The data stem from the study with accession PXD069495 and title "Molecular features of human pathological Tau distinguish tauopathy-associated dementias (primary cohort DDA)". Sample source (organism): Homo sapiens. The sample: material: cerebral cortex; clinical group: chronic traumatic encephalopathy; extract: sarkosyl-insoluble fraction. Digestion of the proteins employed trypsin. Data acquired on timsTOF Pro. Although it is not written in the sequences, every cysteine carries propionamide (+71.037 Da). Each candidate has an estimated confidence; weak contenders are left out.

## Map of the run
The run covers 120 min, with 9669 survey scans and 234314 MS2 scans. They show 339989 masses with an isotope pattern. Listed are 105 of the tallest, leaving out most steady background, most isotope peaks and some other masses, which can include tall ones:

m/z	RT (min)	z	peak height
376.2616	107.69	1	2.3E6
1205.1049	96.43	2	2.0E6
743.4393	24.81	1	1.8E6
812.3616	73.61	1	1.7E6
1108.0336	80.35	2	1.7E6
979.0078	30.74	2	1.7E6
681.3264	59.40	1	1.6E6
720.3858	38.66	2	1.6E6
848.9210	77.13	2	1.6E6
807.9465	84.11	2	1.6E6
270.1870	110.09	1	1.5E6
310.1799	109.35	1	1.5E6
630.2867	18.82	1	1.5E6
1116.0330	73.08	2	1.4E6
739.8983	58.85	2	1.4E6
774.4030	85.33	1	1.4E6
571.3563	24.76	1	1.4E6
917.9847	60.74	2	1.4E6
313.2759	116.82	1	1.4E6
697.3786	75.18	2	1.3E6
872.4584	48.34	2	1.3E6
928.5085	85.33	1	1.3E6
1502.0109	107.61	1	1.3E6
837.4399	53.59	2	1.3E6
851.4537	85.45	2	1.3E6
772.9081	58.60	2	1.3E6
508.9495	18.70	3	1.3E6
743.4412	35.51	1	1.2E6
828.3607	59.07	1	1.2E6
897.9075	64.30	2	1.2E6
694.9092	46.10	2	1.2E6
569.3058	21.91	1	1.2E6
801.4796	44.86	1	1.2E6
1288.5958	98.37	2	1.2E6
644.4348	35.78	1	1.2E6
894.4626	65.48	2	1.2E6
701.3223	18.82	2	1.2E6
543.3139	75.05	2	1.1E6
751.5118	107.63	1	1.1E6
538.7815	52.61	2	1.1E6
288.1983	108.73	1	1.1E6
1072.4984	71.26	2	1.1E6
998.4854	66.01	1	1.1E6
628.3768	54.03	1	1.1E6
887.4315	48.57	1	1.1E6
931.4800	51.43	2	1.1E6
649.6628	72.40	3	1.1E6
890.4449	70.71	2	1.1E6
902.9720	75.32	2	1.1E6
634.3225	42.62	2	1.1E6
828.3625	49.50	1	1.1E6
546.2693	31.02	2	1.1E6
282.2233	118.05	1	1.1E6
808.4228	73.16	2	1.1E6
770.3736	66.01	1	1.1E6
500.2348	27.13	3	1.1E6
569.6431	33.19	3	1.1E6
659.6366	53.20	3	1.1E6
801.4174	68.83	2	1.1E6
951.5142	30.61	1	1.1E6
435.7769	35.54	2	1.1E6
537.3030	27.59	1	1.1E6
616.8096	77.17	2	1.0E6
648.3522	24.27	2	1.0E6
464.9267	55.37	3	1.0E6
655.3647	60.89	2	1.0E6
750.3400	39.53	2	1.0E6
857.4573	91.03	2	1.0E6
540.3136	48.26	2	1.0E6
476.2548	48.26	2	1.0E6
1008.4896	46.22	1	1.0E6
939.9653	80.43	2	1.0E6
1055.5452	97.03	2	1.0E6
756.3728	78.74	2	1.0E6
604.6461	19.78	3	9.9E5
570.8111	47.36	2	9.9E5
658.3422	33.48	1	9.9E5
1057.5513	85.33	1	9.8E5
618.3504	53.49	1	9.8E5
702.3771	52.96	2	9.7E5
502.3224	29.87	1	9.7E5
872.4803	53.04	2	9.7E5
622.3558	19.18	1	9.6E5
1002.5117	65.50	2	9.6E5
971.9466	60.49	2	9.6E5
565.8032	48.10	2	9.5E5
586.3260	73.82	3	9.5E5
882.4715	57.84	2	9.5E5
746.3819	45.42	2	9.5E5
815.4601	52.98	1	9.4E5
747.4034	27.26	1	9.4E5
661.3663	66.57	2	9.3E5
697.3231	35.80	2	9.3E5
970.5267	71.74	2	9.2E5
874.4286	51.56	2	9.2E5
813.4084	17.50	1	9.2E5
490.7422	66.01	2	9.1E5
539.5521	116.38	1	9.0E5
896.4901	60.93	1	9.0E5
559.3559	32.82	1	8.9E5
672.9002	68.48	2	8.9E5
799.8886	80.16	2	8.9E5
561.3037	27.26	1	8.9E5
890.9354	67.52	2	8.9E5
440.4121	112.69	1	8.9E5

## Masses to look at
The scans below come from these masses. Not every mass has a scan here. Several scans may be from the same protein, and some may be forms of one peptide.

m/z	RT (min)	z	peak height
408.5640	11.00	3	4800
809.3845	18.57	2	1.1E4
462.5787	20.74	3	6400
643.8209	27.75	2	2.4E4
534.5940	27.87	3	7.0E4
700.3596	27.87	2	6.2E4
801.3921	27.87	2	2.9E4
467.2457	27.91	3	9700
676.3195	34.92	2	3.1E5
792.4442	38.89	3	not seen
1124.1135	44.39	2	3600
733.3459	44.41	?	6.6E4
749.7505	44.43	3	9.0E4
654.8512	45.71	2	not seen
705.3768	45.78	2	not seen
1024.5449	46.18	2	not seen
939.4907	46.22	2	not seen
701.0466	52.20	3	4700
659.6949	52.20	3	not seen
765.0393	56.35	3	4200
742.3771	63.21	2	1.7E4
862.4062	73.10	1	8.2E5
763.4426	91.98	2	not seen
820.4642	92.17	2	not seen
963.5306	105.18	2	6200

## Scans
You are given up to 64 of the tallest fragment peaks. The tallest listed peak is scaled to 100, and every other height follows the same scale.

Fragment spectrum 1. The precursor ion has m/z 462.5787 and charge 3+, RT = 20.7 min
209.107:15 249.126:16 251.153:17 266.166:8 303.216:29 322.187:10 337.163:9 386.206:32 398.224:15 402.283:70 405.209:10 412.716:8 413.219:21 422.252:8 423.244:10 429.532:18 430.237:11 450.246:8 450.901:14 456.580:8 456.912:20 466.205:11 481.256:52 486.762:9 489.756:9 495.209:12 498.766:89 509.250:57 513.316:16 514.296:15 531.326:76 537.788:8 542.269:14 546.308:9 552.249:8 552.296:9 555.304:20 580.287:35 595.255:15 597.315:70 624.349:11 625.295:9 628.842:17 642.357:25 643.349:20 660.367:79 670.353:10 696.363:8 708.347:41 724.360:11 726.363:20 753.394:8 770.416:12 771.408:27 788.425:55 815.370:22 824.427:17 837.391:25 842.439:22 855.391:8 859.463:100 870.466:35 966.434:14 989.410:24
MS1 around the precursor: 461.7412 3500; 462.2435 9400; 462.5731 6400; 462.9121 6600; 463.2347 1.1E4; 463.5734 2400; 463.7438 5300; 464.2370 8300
Ion assignments:
* 303.216 = y(2)
* 402.283 = y(3)
* 531.326 = y(4)
* 266.166 = y(4)(2+)
* 660.367 = y(5)
* 788.425 = y(6)
* 859.463 = y(7)
* 430.237 = y(7)(2+)
* 498.766 = y(8)(2+)
* 555.304 = y(9)(2+)
* 628.842 = y(10)(2+)
* 726.363 = b(6)
* 855.391 = b(7)
* 513.316 = y(4)-H2O
* 514.296 = y(4)-NH3
* 642.357 = y(5)-H2O
* 643.349 = y(5)-NH3
* 770.416 = y(6)-H2O
* 771.408 = y(6)-NH3
* 386.206 = y(6)-NH3(2+)
* 842.439 = y(7)-NH3
* 489.756 = y(8)-H2O(2+)
* 546.308 = y(9)-H2O(2+)
* 509.250 = b(4)-H2O
* 580.287 = b(5)-H2O
* 708.347 = b(6)-H2O
* 837.391 = b(7)-H2O
* 966.434 = b(8)-H2O
* 249.126 = a(2)
* 456.580 = p-H2O(3+)
* 251.153 = int LH
* 322.187 = int LHA
* 337.163 = int HAQ
* 450.246 = int LHAQ
* 466.205 = int HAQE
Proposed sequence: EFLHAQEEVKR, 99%

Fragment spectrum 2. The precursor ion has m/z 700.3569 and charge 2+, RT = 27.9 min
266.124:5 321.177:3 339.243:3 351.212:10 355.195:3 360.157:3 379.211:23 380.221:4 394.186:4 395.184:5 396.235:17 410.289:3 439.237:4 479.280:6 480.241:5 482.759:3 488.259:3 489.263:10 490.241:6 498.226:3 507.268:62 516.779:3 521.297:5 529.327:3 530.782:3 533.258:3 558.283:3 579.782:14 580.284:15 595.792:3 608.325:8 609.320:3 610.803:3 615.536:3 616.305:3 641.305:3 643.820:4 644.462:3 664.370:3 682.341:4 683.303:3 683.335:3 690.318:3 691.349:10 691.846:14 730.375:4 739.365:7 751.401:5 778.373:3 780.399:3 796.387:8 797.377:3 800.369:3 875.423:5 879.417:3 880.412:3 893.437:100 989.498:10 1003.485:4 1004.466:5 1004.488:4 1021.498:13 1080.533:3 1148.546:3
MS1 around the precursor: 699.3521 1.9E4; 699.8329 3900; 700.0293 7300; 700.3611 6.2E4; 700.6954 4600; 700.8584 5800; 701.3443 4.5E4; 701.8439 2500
Ion assignments:
* 321.177 = y(3)
* 521.297 = y(5)
* 608.325 = y(6)
* 739.365 = y(7)
* 796.387 = y(8)
* 893.437 = y(9)
* 1021.498 = y(10)
* 579.782 = y(11)(2+)
* 379.211 = b(4)
* 507.268 = b(5)
* 879.417 = b(9)
* 778.373 = y(8)-H2O
* 875.423 = y(9)-H2O
* 1003.485 = y(10)-H2O
* 1004.466 = y(10)-NH3
* 490.241 = b(5)-NH3
* 1148.546 = b(12)-H2O
* 351.212 = a(4)
* 691.349 = p-H2O(2+)
* 691.846 = p-NH3(2+)
* 266.124 = int HQ
* 394.186 = int GAHQ
* 580.284 = y(11)(2+)+i
* 1004.488 = y(10)-H2O+i
Proposed sequence: IGAHQPGMSLSSSK, 99%

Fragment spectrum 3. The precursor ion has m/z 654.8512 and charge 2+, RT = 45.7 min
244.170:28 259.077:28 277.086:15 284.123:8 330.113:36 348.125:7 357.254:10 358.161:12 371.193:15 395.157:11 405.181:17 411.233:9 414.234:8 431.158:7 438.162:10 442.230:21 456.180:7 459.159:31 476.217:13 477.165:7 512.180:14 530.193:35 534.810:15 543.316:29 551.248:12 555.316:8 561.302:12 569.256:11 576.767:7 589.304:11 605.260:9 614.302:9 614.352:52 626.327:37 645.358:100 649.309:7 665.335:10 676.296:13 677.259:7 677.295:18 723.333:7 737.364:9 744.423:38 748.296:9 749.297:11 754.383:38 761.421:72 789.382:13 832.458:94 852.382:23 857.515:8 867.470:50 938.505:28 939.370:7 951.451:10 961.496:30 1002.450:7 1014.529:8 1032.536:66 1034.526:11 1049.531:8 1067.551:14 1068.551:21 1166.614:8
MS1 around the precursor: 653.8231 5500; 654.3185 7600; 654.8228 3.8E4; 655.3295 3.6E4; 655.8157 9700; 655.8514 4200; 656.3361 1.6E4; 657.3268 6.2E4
Ion assignments:
* 411.233 = y(4)
* 626.327 = y(6)
* 754.383 = y(7)
* 867.470 = y(8)
* 938.505 = y(9)
* 1067.551 = y(10)
* 1166.614 = y(11)
* 371.193 = b(4)
* 442.230 = b(5)
* 555.316 = b(6)
* 737.364 = y(7)-NH3
* 1049.531 = y(10)-H2O
* 414.234 = a(5)
Proposed sequence: AAVEALQSQALHA, 99%

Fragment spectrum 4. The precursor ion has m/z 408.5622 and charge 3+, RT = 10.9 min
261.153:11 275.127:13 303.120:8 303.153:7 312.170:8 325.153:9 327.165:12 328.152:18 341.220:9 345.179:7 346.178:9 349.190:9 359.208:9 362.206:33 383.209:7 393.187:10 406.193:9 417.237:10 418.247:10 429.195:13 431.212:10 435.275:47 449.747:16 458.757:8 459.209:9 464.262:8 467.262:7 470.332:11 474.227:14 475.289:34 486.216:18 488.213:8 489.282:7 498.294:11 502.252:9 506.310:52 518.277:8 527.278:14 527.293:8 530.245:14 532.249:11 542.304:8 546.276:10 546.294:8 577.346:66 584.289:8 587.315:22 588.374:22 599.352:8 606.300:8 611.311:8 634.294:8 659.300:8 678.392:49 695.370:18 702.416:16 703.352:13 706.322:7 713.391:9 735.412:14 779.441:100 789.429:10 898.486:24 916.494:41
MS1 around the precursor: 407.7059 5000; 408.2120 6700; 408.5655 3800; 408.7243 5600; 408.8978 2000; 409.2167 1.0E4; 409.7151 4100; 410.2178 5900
Ion assignments:
* 435.275 = y(3)
* 506.310 = y(4)
* 577.346 = y(5)
* 678.392 = y(6)
* 779.441 = y(7)
* 916.494 = y(8)
* 458.757 = y(8)(2+)
* 527.278 = y(9)(2+)
* 546.276 = b(5)
* 418.247 = y(3)-NH3
* 489.282 = y(4)-NH3
* 898.486 = y(8)-H2O
* 449.747 = y(8)-H2O(2+)
* 518.277 = y(9)-H2O(2+)
* 275.127 = int HH
* 345.179 = int TTAA
Proposed sequence: VAHHTTAAFIR, 99%

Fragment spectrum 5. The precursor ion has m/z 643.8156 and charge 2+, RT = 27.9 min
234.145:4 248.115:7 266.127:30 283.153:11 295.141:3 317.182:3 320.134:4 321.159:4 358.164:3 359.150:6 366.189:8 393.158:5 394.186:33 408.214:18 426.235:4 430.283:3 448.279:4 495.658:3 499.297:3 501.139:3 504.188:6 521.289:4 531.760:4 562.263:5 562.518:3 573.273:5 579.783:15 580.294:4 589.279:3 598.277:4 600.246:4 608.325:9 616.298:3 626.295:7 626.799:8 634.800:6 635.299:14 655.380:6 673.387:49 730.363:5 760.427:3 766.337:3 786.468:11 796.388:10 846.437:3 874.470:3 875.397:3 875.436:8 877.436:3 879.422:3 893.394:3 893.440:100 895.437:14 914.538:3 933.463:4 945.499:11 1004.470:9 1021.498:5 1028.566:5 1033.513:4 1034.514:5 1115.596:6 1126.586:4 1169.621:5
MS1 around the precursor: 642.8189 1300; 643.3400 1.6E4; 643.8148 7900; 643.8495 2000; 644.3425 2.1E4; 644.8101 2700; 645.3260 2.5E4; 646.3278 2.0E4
Compared with scan 2, this peptide measures about 113.08 Da lighter. Shared peaks include scan 2's y(5), y(6), y(8), y(9), y(10) and y(11)(2+). Shifted by that mass: that scan's b(4) to 266.127 (b(3) here), b(5) to 394.186 (b(4) here), b(9) to 766.337 (b(8) here).
Ion assignments:
* 234.145 = y(2)
* 408.214 = y(4)
* 521.289 = y(5)
* 608.325 = y(6)
* 796.388 = y(8)
* 893.440 = y(9)
* 1021.498 = y(10)
* 579.783 = y(11)(2+)
* 266.127 = b(3)
* 394.186 = b(4)
* 766.337 = b(8)
* 879.422 = b(9)
* 875.436 = y(9)-H2O
* 1004.470 = y(10)-NH3
* 248.115 = b(3)-H2O
* 366.189 = a(4)
* 634.800 = p-H2O(2+)
* 635.299 = p-NH3(2+)
* 573.273 = int PGMSLS
Proposed sequence: GAHQPGMSLSSSK, 99%

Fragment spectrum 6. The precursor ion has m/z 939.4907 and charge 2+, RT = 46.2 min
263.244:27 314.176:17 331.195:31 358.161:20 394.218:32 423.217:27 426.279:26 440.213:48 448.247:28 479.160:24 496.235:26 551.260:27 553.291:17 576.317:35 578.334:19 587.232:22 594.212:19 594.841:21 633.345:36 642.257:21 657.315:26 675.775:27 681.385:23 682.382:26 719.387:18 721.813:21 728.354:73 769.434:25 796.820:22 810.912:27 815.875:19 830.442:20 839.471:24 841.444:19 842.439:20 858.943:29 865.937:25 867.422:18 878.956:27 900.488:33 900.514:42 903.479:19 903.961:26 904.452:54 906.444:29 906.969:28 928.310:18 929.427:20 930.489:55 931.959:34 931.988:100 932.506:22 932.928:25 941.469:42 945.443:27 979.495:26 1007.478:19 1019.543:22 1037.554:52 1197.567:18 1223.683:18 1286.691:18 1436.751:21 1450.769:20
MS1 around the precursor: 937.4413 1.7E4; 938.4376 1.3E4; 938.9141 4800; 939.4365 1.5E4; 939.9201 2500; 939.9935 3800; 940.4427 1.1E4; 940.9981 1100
Ion assignments:
* 900.488 = y(8)
* 1037.554 = y(9)
* 1436.751 = y(13)
* 839.471 = y(15)(2+)
* 314.176 = b(3)
* 657.315 = b(6)
* 728.354 = b(7)
* 841.444 = b(8)
* 1019.543 = y(9)-H2O
* 830.442 = y(15)-H2O(2+)
* 930.489 = p-H2O(2+)
Proposed sequence: EALQSQALHATSQQPLR, 25%

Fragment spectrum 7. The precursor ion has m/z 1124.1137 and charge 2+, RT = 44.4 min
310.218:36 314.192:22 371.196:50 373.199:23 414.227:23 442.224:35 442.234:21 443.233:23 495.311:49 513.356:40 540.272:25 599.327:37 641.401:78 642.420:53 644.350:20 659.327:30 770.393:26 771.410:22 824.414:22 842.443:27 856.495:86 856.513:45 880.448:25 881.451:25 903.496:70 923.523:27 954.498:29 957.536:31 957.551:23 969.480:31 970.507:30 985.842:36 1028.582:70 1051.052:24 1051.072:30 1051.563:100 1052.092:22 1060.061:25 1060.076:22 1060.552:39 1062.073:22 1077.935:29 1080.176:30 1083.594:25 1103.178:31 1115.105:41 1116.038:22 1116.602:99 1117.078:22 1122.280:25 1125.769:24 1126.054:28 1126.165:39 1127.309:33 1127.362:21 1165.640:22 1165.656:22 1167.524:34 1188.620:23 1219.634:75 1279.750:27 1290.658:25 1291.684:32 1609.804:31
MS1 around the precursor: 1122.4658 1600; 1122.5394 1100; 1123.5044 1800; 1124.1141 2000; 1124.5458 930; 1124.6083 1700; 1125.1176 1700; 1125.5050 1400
Ion assignments:
* 513.356 = y(4)
* 641.401 = y(5)
* 856.495 = y(7)
* 957.551 = y(8)
* 1028.582 = y(9)
* 1165.640 = y(10)
* 903.496 = y(16)(2+)
* 371.196 = b(4)
* 442.234 = b(5)
* 770.393 = b(8)
* 969.480 = b(10)
* 1219.634 = b(12)
* 1290.658 = b(13)
* 1051.052 = b(20)(2+)
* 880.448 = b(9)-H2O
* 881.451 = b(9)-NH3
* 1115.105 = p-H2O(2+)
* 442.224 = int EALQ
Proposed sequence: AAVEALQSQALHATSQQPLRK, 99%

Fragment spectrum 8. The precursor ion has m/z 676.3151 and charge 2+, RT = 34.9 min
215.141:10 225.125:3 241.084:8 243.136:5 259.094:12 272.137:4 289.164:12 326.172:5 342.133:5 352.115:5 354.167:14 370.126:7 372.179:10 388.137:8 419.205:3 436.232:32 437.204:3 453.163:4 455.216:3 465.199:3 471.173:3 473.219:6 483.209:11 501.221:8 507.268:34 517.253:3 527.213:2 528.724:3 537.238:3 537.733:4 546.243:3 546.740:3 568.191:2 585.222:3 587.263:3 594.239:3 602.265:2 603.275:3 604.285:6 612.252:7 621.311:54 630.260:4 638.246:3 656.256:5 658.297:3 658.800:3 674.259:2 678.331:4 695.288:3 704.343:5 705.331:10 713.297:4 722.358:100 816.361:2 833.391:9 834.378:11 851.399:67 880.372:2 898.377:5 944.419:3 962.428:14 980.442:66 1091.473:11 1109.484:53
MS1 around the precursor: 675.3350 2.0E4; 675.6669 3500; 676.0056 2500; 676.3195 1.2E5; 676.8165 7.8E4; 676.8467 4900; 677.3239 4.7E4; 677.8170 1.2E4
Ion assignments:
* 289.164 = y(2)
* 436.232 = y(3)
* 507.268 = y(4)
* 621.311 = y(5)
* 722.358 = y(6)
* 851.399 = y(7)
* 980.442 = y(8)
* 1109.484 = y(9)
* 243.136 = b(2)
* 372.179 = b(3)
* 501.221 = b(4)
* 630.260 = b(5)
* 272.137 = y(2)-NH3
* 419.205 = y(3)-NH3
* 604.285 = y(5)-NH3
* 704.343 = y(6)-H2O
* 705.331 = y(6)-NH3
* 833.391 = y(7)-H2O
* 834.378 = y(7)-NH3
* 962.428 = y(8)-H2O
* 1091.473 = y(9)-H2O
* 546.243 = y(9)-H2O(2+)
* 546.740 = y(9)-NH3(2+)
* 603.275 = y(10)-NH3(2+)
* 225.125 = b(2)-H2O
* 354.167 = b(3)-H2O
* 483.209 = b(4)-H2O
* 612.252 = b(5)-H2O
* 713.297 = b(6)-H2O
* 898.377 = b(8)-H2O
* 215.141 = a(2)
* 602.265 = a(5)
* 241.084 = int EE-H2O
* 259.094 = int EE
* 370.126 = int EEE-H2O
* 388.137 = int EEE
Proposed sequence: ELEEETNAFNR, 99%

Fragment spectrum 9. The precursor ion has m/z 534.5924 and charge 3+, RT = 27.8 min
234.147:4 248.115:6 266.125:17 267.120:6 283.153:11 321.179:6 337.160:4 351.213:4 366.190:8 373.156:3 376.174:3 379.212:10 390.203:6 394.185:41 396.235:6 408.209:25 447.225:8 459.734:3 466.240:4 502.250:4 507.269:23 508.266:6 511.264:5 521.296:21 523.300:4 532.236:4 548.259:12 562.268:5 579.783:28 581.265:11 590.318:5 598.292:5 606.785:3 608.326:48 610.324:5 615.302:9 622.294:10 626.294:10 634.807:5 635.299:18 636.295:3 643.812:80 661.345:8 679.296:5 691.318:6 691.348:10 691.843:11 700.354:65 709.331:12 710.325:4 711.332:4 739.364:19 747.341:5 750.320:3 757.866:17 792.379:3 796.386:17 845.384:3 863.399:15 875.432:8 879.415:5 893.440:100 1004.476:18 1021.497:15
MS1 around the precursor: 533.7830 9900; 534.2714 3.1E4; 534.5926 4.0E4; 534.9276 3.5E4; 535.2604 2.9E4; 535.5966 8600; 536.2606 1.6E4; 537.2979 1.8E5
Relative to scan 2, the neutral mass is about 202.06 Da heavier. The two peak together, so the shorter may have broken off the longer in the ion source. The peaks in common include scan 2's y(3), y(5), y(6), y(7), y(8), y(9), y(10) and y(11)(2+). Moved by the same mass: scan 2's b(4) to 581.265 (b(6) here), b(5) to 709.331 (b(7) here).
Ion assignments:
* 234.147 = y(2)
* 321.179 = y(3)
* 408.209 = y(4)
* 521.296 = y(5)
* 608.326 = y(6)
* 739.364 = y(7)
* 796.386 = y(8)
* 893.440 = y(9)
* 447.225 = y(9)(2+)
* 1021.497 = y(10)
* 579.783 = y(11)(2+)
* 615.302 = y(12)(2+)
* 643.812 = y(13)(2+)
* 700.354 = y(14)(2+)
* 757.866 = y(15)(2+)
* 581.265 = b(6)
* 709.331 = b(7)
* 863.399 = b(9)
* 390.203 = y(4)-H2O
* 590.318 = y(6)-H2O
* 875.432 = y(9)-H2O
* 1004.476 = y(10)-NH3
* 502.250 = y(10)-H2O(2+)
* 606.785 = y(12)-NH3(2+)
* 634.807 = y(13)-H2O(2+)
* 635.299 = y(13)-NH3(2+)
* 691.348 = y(14)-H2O(2+)
* 691.843 = y(14)-NH3(2+)
* 691.318 = b(7)-H2O
* 845.384 = b(9)-H2O
* 532.236 = b(11)-H2O(2+)
* 266.125 = int HQ
* 337.160 = int AHQ
* 373.156 = int PGMS
* 379.212 = int IGAH
* 394.185 = int GAHQ
Proposed sequence: SDIGAHQPGMSLSSSK, 99%

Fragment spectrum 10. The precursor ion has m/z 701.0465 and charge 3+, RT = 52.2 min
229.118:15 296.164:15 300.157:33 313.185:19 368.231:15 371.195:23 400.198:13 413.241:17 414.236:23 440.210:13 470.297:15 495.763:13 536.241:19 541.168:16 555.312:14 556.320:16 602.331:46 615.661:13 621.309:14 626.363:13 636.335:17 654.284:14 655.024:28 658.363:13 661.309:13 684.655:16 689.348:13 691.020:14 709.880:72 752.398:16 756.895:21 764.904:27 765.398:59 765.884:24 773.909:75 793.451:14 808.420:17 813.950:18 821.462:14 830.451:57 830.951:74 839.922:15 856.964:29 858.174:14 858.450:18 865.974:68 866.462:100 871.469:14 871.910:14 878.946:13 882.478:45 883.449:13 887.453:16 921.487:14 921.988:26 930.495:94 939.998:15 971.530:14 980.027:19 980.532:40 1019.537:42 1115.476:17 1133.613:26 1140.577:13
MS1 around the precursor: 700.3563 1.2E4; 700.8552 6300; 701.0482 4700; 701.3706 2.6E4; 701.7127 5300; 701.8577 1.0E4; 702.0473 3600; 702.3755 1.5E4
Ion assignments:
* 882.478 = y(8)
* 1019.537 = y(9)
* 602.331 = y(11)(2+)
* 709.880 = y(13)(2+)
* 773.909 = y(14)(2+)
* 830.451 = y(15)(2+)
* 865.974 = y(16)(2+)
* 930.495 = y(17)(2+)
* 980.027 = y(18)(2+)
* 371.195 = b(4)
* 555.312 = b(6)
* 368.231 = y(3)-NH3
* 764.904 = y(14)-H2O(2+)
* 765.398 = y(14)-NH3(2+)
* 856.964 = y(16)-H2O(2+)
* 921.487 = y(17)-H2O(2+)
* 921.988 = y(17)-NH3(2+)
* 971.530 = y(18)-NH3(2+)
* 752.398 = b(8)-H2O
* 229.118 = int VE
* 300.157 = int AVE
* 413.241 = int VEAL
* 830.951 = y(15)(2+)+i
* 980.532 = y(18)(2+)+i
Proposed sequence: AAVEALQSQALHAT(-h2o)SQQPLR, 20%; else AAVEALQSQALHATS(-h2o)QQPLR, 15%
The fragments leave the site open.

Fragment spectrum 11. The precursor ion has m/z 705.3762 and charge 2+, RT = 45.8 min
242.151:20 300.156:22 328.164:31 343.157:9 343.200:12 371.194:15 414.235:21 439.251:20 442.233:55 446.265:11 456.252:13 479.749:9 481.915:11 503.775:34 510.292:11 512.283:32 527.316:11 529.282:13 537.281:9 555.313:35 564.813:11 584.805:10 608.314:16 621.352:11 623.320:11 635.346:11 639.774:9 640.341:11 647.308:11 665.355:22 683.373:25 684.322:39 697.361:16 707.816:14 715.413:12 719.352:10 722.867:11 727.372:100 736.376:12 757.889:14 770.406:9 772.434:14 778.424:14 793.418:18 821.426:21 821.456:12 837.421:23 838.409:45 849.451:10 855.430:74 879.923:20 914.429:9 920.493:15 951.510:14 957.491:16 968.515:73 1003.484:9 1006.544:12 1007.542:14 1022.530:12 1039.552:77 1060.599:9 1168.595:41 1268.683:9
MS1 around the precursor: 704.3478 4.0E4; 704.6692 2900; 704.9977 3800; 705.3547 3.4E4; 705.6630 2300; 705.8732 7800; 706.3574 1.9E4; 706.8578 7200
Relative to scan 3, the neutral mass is about 101.05 Da heavier. Shared peaks include scan 3's b(4), b(5) and b(6). Moved by the same mass: scan 3's y(4) to 512.283 (y(5) here), y(6) to 727.372 (y(7) here), y(7) to 855.430 (y(8) here), y(8) to 968.515 (y(9) here), y(9) to 1039.552 (y(10) here).
Ion assignments:
* 328.164 = y(3)
* 512.283 = y(5)
* 640.341 = y(6)
* 727.372 = y(7)
* 855.430 = y(8)
* 968.515 = y(9)
* 1039.552 = y(10)
* 1168.595 = y(11)
* 584.805 = y(11)(2+)
* 242.151 = b(3)
* 371.194 = b(4)
* 442.233 = b(5)
* 555.313 = b(6)
* 683.373 = b(7)
* 770.406 = b(8)
* 623.320 = y(6)-NH3
* 837.421 = y(8)-H2O
* 838.409 = y(8)-NH3
* 1022.530 = y(10)-NH3
* 665.355 = b(7)-H2O
* 343.200 = a(4)
* 414.235 = a(5)
* 527.316 = a(6)
* 300.156 = int AVE
Proposed sequence: AAVEALQSQALHAT, 99%

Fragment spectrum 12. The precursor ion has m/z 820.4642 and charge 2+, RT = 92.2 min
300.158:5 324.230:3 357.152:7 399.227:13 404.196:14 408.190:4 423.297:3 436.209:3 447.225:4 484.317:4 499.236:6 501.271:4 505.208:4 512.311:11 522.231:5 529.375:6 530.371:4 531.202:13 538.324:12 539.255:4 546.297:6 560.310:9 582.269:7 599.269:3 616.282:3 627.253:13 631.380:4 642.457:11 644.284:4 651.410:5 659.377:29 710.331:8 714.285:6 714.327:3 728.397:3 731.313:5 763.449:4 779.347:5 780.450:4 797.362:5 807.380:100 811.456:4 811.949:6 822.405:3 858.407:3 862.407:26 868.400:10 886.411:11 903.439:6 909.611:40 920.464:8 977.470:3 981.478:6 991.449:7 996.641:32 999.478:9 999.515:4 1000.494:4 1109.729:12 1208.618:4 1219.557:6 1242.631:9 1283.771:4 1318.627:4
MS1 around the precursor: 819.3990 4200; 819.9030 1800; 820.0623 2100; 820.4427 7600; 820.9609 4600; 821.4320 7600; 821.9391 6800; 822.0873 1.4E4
Ion assignments:
* 529.375 = y(5)
* 642.457 = y(6)
* 909.611 = y(9)
* 996.641 = y(10)
* 1109.729 = y(11)
* 1283.771 = y(12)
* 763.449 = y(15)(2+)
* 357.152 = b(4)
* 531.202 = b(5)
* 644.284 = b(6)
* 731.313 = b(7)
* 627.253 = b(6)-NH3
* 714.285 = b(7)-NH3
* 811.456 = p-H2O(2+)
* 811.949 = p-NH3(2+)
Proposed sequence: NAGNCLSPAVIVGLLK, 90%

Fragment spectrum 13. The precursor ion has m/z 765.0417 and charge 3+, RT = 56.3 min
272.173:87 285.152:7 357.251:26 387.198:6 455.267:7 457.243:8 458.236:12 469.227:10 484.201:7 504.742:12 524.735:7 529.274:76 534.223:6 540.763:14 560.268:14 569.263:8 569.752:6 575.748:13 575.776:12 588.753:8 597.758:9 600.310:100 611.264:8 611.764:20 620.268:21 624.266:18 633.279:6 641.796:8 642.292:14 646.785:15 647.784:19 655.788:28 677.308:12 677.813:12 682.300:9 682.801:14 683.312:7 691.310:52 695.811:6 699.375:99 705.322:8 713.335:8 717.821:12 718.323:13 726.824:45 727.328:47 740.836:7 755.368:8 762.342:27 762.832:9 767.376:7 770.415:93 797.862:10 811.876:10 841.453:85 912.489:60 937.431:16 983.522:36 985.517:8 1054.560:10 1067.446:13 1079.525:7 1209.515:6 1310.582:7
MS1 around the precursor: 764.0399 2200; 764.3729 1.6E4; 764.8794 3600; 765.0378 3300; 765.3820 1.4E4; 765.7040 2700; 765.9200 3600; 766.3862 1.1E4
Ion assignments:
* 272.173 = y(2)
* 387.198 = y(3)
* 458.236 = y(4)
* 529.274 = y(5)
* 600.310 = y(6)
* 699.375 = y(7)
* 770.415 = y(8)
* 841.453 = y(9)
* 912.489 = y(10)
* 983.522 = y(11)
* 1054.560 = y(12)
* 1067.446 = b(9)
* 534.223 = b(9)(2+)
* 620.268 = b(11)(2+)
* 655.788 = b(12)(2+)
* 691.310 = b(13)(2+)
* 726.824 = b(14)(2+)
* 762.342 = b(15)(2+)
* 797.862 = b(16)(2+)
* 575.748 = b(10)-H2O(2+)
* 611.264 = b(11)-H2O(2+)
* 646.785 = b(12)-H2O(2+)
* 682.300 = b(13)-H2O(2+)
* 717.821 = b(14)-H2O(2+)
* 682.801 = b(13)-H2O(2+)+i
* 718.323 = b(14)-H2O(2+)+i
* 727.328 = b(14)(2+)+i
Proposed sequence: (ac)-MEPSHKDAETAAAAAAVAAADPR, 99%

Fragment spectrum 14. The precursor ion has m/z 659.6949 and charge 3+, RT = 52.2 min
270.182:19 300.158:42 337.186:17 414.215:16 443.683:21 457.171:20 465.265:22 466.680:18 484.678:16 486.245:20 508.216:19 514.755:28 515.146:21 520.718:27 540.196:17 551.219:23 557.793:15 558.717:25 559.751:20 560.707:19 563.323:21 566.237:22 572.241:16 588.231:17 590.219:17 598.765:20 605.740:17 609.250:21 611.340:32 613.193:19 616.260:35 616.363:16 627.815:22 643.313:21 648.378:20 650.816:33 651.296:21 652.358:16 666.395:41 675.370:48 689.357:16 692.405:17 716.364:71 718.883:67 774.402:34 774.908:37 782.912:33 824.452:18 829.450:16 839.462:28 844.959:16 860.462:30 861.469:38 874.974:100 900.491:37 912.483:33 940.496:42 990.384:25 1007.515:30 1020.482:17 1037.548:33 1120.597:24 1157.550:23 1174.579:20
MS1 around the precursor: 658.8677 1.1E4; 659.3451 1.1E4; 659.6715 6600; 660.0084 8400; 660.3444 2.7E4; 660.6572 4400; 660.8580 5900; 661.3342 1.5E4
Ion assignments:
* 829.450 = y(7)
* 900.491 = y(8)
* 1037.548 = y(9)
* 611.340 = y(11)(2+)
* 675.370 = y(12)(2+)
* 718.883 = y(13)(2+)
* 782.912 = y(14)(2+)
* 839.462 = y(15)(2+)
* 874.974 = y(16)(2+)
* 300.158 = b(3)
* 940.496 = b(9)
* 774.402 = y(14)-NH3(2+)
* 774.908 = y(14)-NH3(2+)+i
Proposed sequence: VEALQSQALHATSQQPLR, 99%

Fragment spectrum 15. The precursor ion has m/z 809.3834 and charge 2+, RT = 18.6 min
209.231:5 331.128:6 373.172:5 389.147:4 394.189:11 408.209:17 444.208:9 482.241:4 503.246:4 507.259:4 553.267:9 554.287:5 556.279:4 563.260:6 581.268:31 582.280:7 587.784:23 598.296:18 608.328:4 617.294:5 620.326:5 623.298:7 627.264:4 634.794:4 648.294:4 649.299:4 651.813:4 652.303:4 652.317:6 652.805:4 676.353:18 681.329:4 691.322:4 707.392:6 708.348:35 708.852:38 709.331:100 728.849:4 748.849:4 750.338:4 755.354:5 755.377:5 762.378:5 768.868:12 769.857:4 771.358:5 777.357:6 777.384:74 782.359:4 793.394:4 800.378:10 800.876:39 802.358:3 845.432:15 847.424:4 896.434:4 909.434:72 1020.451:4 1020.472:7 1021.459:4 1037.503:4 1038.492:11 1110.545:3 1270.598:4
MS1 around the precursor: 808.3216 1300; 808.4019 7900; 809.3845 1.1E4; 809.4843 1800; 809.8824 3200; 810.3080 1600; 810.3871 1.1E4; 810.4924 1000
Relative to scan 9, the neutral mass is about 16.00 Da heavier. The peaks in common include that scan's b(6), b(7), y(4) and y(6). Shifted by that mass, divided by the ion's charge: that scan's y(7) to 755.354, y(9) to 909.434, y(10) to 1037.503, y(11)(2+) to 587.784, y(12)(2+) to 623.298.
Ion assignments:
* 408.209 = y(4)
* 608.328 = y(6)
* 755.354 = y(7)
* 909.434 = y(9)
* 1037.503 = y(10)
* 587.784 = y(11)(2+)
* 623.298 = y(12)(2+)
* 651.813 = y(13)(2+)
* 708.348 = y(14)(2+)
* 373.172 = b(4)
* 444.208 = b(5)
* 581.268 = b(6)
* 709.331 = b(7)
* 649.299 = b(13)(2+)
* 845.432 = y(9)-CH4SO
* 1020.472 = y(10)-NH3
* 676.353 = y(14)-CH4SO(2+)
* 563.260 = b(6)-H2O
* 691.322 = b(7)-H2O
* 681.329 = a(7)
* 777.384 = p-CH4SO(2+)
* 800.378 = p-H2O(2+)
* 800.876 = p-NH3(2+)
* 389.147 = int PGM(ox)S
* 652.317 = y(13)(2+)+i
* 708.852 = y(14)(2+)+i
Proposed sequence: SDIGAHQPGM(ox)SLSSSK, 99%

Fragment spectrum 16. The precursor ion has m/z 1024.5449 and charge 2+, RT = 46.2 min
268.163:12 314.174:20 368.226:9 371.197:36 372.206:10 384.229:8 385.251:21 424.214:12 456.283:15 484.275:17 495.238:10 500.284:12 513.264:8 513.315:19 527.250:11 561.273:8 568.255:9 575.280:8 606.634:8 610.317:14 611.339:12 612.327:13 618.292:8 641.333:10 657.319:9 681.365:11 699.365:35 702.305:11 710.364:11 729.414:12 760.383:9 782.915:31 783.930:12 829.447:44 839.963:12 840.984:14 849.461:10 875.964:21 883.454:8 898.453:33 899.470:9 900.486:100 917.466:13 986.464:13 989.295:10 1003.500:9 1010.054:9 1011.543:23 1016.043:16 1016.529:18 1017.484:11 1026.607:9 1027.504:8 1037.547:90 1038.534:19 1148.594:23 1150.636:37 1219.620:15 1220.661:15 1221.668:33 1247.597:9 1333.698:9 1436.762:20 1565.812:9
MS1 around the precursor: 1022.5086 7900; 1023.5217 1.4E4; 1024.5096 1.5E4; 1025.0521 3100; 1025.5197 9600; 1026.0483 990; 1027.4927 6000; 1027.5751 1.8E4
Relative to scan 14, this peptide measures about 71.01 Da heavier. Recurring here: scan 14's y(7), y(8), y(9), y(11)(2+) and y(14)(2+).
Ion assignments:
* 385.251 = y(3)
* 513.315 = y(4)
* 829.447 = y(7)
* 900.486 = y(8)
* 1037.547 = y(9)
* 1150.636 = y(10)
* 1221.668 = y(11)
* 611.339 = y(11)(2+)
* 1436.762 = y(13)
* 782.915 = y(14)(2+)
* 371.197 = b(4)
* 484.275 = b(5)
* 612.327 = b(6)
* 699.365 = b(7)
* 898.453 = b(9)
* 1011.543 = b(10)
* 1148.594 = b(11)
* 1219.620 = b(12)
* 610.317 = b(12)(2+)
* 368.226 = y(3)-NH3
* 883.454 = y(8)-NH3
* 710.364 = y(13)-NH3(2+)
* 681.365 = b(7)-H2O
* 456.283 = a(5)
* 1016.043 = p-NH3(2+)
Proposed sequence: AVEALQSQALHATSQQPLR, 99%

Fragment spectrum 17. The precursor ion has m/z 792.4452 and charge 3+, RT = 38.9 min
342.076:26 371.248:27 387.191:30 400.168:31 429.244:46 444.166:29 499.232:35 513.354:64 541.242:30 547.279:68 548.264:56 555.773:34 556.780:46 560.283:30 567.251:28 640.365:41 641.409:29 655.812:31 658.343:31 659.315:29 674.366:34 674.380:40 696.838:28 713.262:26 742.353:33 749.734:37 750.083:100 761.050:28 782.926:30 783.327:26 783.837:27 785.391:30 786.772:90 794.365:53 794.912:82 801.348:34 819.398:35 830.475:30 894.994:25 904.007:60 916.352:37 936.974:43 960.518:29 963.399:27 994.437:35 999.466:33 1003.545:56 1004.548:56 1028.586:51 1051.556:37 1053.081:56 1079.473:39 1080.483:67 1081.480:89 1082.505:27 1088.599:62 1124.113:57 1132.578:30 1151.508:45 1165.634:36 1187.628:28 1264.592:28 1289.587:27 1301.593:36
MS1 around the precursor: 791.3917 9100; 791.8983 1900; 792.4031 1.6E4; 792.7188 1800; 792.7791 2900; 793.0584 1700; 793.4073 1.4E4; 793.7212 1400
Compared with scan 7, this peptide measures about 128.10 Da heavier. The peaks in common include that scan's y(4), y(5), y(9) and y(10).
Ion assignments:
* 513.354 = y(4)
* 641.409 = y(5)
* 1028.586 = y(9)
* 1165.634 = y(10)
* 782.926 = y(14)(2+)
* 1003.545 = y(18)(2+)
* 1053.081 = y(19)(2+)
* 1088.599 = y(20)(2+)
* 1124.113 = y(21)(2+)
* 674.366 = b(13)(2+)
* 894.994 = y(16)-NH3(2+)
* 794.912 = b(16)-H2O(2+)
* 786.772 = p-NH3(3+)
Proposed sequence: KAAVEALQSQALHATSQQPLRK, 90%
Looks chimeric with: MVRPNQDGTLIASCSNDQTVR, charge 3, m/z 792.72; its peaks: y(7) 819.398, b(9) 999.466, y(10) 1151.508, y(11) 1264.592

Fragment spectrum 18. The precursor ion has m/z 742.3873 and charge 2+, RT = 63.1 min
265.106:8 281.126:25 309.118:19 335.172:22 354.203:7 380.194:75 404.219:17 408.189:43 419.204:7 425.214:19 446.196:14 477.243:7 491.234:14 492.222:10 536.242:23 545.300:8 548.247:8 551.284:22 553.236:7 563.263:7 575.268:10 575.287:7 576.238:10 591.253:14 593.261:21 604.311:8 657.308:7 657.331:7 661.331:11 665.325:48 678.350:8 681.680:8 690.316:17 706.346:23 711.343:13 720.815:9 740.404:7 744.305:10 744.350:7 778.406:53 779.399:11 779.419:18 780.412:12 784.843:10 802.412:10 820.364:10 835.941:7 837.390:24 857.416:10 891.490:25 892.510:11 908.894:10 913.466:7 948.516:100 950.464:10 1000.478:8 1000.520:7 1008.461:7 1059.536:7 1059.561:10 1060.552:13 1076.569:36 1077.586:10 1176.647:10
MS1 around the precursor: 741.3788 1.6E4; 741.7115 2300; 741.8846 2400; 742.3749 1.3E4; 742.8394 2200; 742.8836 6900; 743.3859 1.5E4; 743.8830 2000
Ion assignments:
* 404.219 = y(3)
* 551.284 = y(4)
* 665.325 = y(5)
* 778.406 = y(6)
* 891.490 = y(7)
* 948.516 = y(8)
* 1076.569 = y(9)
* 309.118 = b(4)
* 408.189 = b(5)
* 536.242 = b(6)
* 593.261 = b(7)
* 706.346 = b(8)
* 1059.536 = y(9)-NH3
* 575.268 = b(7)-H2O
* 576.238 = b(7)-NH3
* 802.412 = b(9)-NH3
* 281.126 = a(4)
* 380.194 = a(5)
* 678.350 = a(8)
Proposed sequence: GD(-h2o)GPVQGIINFEQK, 85%

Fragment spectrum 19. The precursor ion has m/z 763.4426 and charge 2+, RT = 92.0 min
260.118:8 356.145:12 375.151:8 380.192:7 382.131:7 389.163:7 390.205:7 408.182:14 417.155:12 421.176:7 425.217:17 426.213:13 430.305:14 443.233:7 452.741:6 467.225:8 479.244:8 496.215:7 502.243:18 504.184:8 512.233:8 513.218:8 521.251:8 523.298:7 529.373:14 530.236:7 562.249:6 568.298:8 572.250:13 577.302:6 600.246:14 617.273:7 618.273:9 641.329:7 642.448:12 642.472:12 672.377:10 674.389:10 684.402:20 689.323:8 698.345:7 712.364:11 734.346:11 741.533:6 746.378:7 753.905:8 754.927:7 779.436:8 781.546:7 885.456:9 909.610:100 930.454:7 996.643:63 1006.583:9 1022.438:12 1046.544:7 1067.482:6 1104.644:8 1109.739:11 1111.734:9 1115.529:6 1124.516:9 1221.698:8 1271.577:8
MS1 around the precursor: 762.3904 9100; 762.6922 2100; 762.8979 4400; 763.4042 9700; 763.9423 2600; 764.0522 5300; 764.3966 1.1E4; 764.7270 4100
Against scan 12, this peptide measures about 114.04 Da lighter. Shared peaks include scan 12's y(5), y(6), y(9), y(10) and y(11). Moved by the same mass: scan 12's b(5) to 417.155 (b(4) here), b(6) to 530.236 (b(5) here), b(7) to 617.273 (b(6) here).
Ion assignments:
* 430.305 = y(4)
* 529.373 = y(5)
* 642.448 = y(6)
* 741.533 = y(7)
* 909.610 = y(9)
* 996.643 = y(10)
* 1109.739 = y(11)
* 417.155 = b(4)
* 530.236 = b(5)
* 617.273 = b(6)
* 512.233 = b(5)-H2O
* 513.218 = b(5)-NH3
* 600.246 = b(6)-NH3
* 389.163 = a(4)
* 502.243 = a(5)
* 754.927 = p-NH3(2+)
Proposed sequence: AGNCLSPAVIVGLLK, 99%

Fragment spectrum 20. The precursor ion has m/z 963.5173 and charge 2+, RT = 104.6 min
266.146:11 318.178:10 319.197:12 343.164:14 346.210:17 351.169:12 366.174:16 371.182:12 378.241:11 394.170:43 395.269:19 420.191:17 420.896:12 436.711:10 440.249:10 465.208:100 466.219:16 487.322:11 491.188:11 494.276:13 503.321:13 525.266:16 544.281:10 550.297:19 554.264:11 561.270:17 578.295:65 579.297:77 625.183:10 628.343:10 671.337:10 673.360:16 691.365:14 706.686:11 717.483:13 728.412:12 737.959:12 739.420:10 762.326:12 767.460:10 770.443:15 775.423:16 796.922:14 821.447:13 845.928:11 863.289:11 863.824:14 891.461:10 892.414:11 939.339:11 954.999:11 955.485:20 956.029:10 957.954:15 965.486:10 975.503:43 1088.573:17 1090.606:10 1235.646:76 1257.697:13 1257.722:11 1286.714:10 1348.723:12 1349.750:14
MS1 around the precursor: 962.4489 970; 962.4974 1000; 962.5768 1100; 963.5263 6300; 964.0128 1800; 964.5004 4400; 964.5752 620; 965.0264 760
Ion assignments:
* 319.197 = y(3)
* 503.321 = y(5)
* 975.503 = y(9)
* 1088.573 = y(10)
* 1235.646 = y(11)
* 1348.723 = y(12)
* 394.170 = b(4)
* 465.208 = b(5)
* 578.295 = b(6)
* 691.365 = b(7)
* 561.270 = b(6)-NH3
* 673.360 = b(7)-H2O
* 366.174 = a(4)
* 550.297 = a(6)
* 954.999 = p-NH3(2+)
* 487.322 = int IIFI
Proposed sequence: (pyro)-ENAPAIIFIDEIDAIATK, 40%

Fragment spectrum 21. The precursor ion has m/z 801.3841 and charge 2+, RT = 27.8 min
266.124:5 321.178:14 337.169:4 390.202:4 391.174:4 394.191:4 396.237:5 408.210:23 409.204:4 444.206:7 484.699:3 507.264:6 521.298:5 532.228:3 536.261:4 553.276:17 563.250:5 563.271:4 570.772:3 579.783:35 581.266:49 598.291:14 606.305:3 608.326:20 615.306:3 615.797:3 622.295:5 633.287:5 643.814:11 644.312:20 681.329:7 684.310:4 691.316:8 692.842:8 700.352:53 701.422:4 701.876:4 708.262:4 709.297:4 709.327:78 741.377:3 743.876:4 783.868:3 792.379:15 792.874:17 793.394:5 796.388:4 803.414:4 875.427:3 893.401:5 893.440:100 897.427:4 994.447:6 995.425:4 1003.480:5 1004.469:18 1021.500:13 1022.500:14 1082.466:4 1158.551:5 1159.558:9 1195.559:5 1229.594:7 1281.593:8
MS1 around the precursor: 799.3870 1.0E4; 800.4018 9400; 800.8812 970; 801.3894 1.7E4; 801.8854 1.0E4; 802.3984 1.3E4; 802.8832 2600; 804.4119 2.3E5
The same neutral mass as scan 9, at another charge and at about the same time. The peaks in common include that scan's y(6), y(8), y(9), y(10), y(11)(2+), y(12)(2+), y(13)(2+) and y(14)(2+).
Ion assignments:
* 321.178 = y(3)
* 408.210 = y(4)
* 521.298 = y(5)
* 608.326 = y(6)
* 796.388 = y(8)
* 893.440 = y(9)
* 1021.500 = y(10)
* 1158.551 = y(11)
* 579.783 = y(11)(2+)
* 1229.594 = y(12)
* 615.306 = y(12)(2+)
* 643.814 = y(13)(2+)
* 700.352 = y(14)(2+)
* 444.206 = b(5)
* 581.266 = b(6)
* 709.327 = b(7)
* 994.447 = b(10)
* 1281.593 = b(13)
* 390.202 = y(4)-H2O
* 875.427 = y(9)-H2O
* 1003.480 = y(10)-H2O
* 1004.469 = y(10)-NH3
* 570.772 = y(11)-H2O(2+)
* 691.316 = b(7)-H2O
* 553.276 = a(6)
* 681.329 = a(7)
* 792.379 = p-H2O(2+)
* 792.874 = p-NH3(2+)
* 266.124 = int HQ
* 1022.500 = y(10)+i
Proposed sequence: SDIGAHQPGMSLSSSK, 99%

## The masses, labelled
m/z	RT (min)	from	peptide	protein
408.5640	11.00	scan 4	VAHHTTAAFIR	PSMC4
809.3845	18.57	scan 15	SDIGAHQPGM(ox)SLSSSK	SEPTIN8
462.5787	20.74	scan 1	EFLHAQEEVKR	PSMC4
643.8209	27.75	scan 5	GAHQPGMSLSSSK	SEPTIN8
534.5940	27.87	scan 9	SDIGAHQPGMSLSSSK	SEPTIN8
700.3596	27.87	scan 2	IGAHQPGMSLSSSK	SEPTIN8
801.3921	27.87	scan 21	SDIGAHQPGMSLSSSK	SEPTIN8
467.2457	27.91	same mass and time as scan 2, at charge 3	IGAHQPGMSLSSSK	SEPTIN8
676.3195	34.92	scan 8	ELEEETNAFNR	SEPTIN8
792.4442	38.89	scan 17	KAAVEALQSQALHATSQQPLRK	SEPTIN8
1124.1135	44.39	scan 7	AAVEALQSQALHATSQQPLRK	SEPTIN8
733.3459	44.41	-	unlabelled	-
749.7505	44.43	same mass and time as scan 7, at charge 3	AAVEALQSQALHATSQQPLRK	SEPTIN8
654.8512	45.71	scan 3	AAVEALQSQALHA	SEPTIN8
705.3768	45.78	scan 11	AAVEALQSQALHAT	SEPTIN8
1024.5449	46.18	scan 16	AVEALQSQALHATSQQPLR	SEPTIN8
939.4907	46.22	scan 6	EALQSQALHATSQQPLR (only a guess)	SEPTIN8, if the peptide is right
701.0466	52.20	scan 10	AAVEALQSQALHAT(-h2o)SQQPLR (only a guess)	SEPTIN8, if the peptide is right
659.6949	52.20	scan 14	VEALQSQALHATSQQPLR	SEPTIN8
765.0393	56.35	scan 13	(ac)-MEPSHKDAETAAAAAAVAAADPR	STUM
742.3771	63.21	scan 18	GD(-h2o)GPVQGIINFEQK	SOD1
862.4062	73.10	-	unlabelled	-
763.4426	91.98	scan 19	AGNCLSPAVIVGLLK	PHGDH
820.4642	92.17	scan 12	NAGNCLSPAVIVGLLK	PHGDH
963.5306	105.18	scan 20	(pyro)-ENAPAIIFIDEIDAIATK (only a guess)	PSMC4, if the peptide is right

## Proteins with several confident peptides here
- Scans 1 and 4: 2 peptides of 26S proteasome regulatory subunit 6B (PSMC4, P43686). These scans cover residues 71-81 and 219-229 of its 418 residues. Scan 20 may belong here too.
- Scans 2, 3, 5, 7, 8, 9, 11, 14, 15, 16, 17 and 21: 10 peptides of Septin-8 (SEPTIN8, Q92599). These scans cover residues 390-400, 402-423 and 431-446 of its 483 residues. Scans 6 and 10 may belong here too.
- Scans 12 and 19: 2 peptides of D-3-phosphoglycerate dehydrogenase (PHGDH, O43175). These scans cover residues 365-380 of its 533 residues.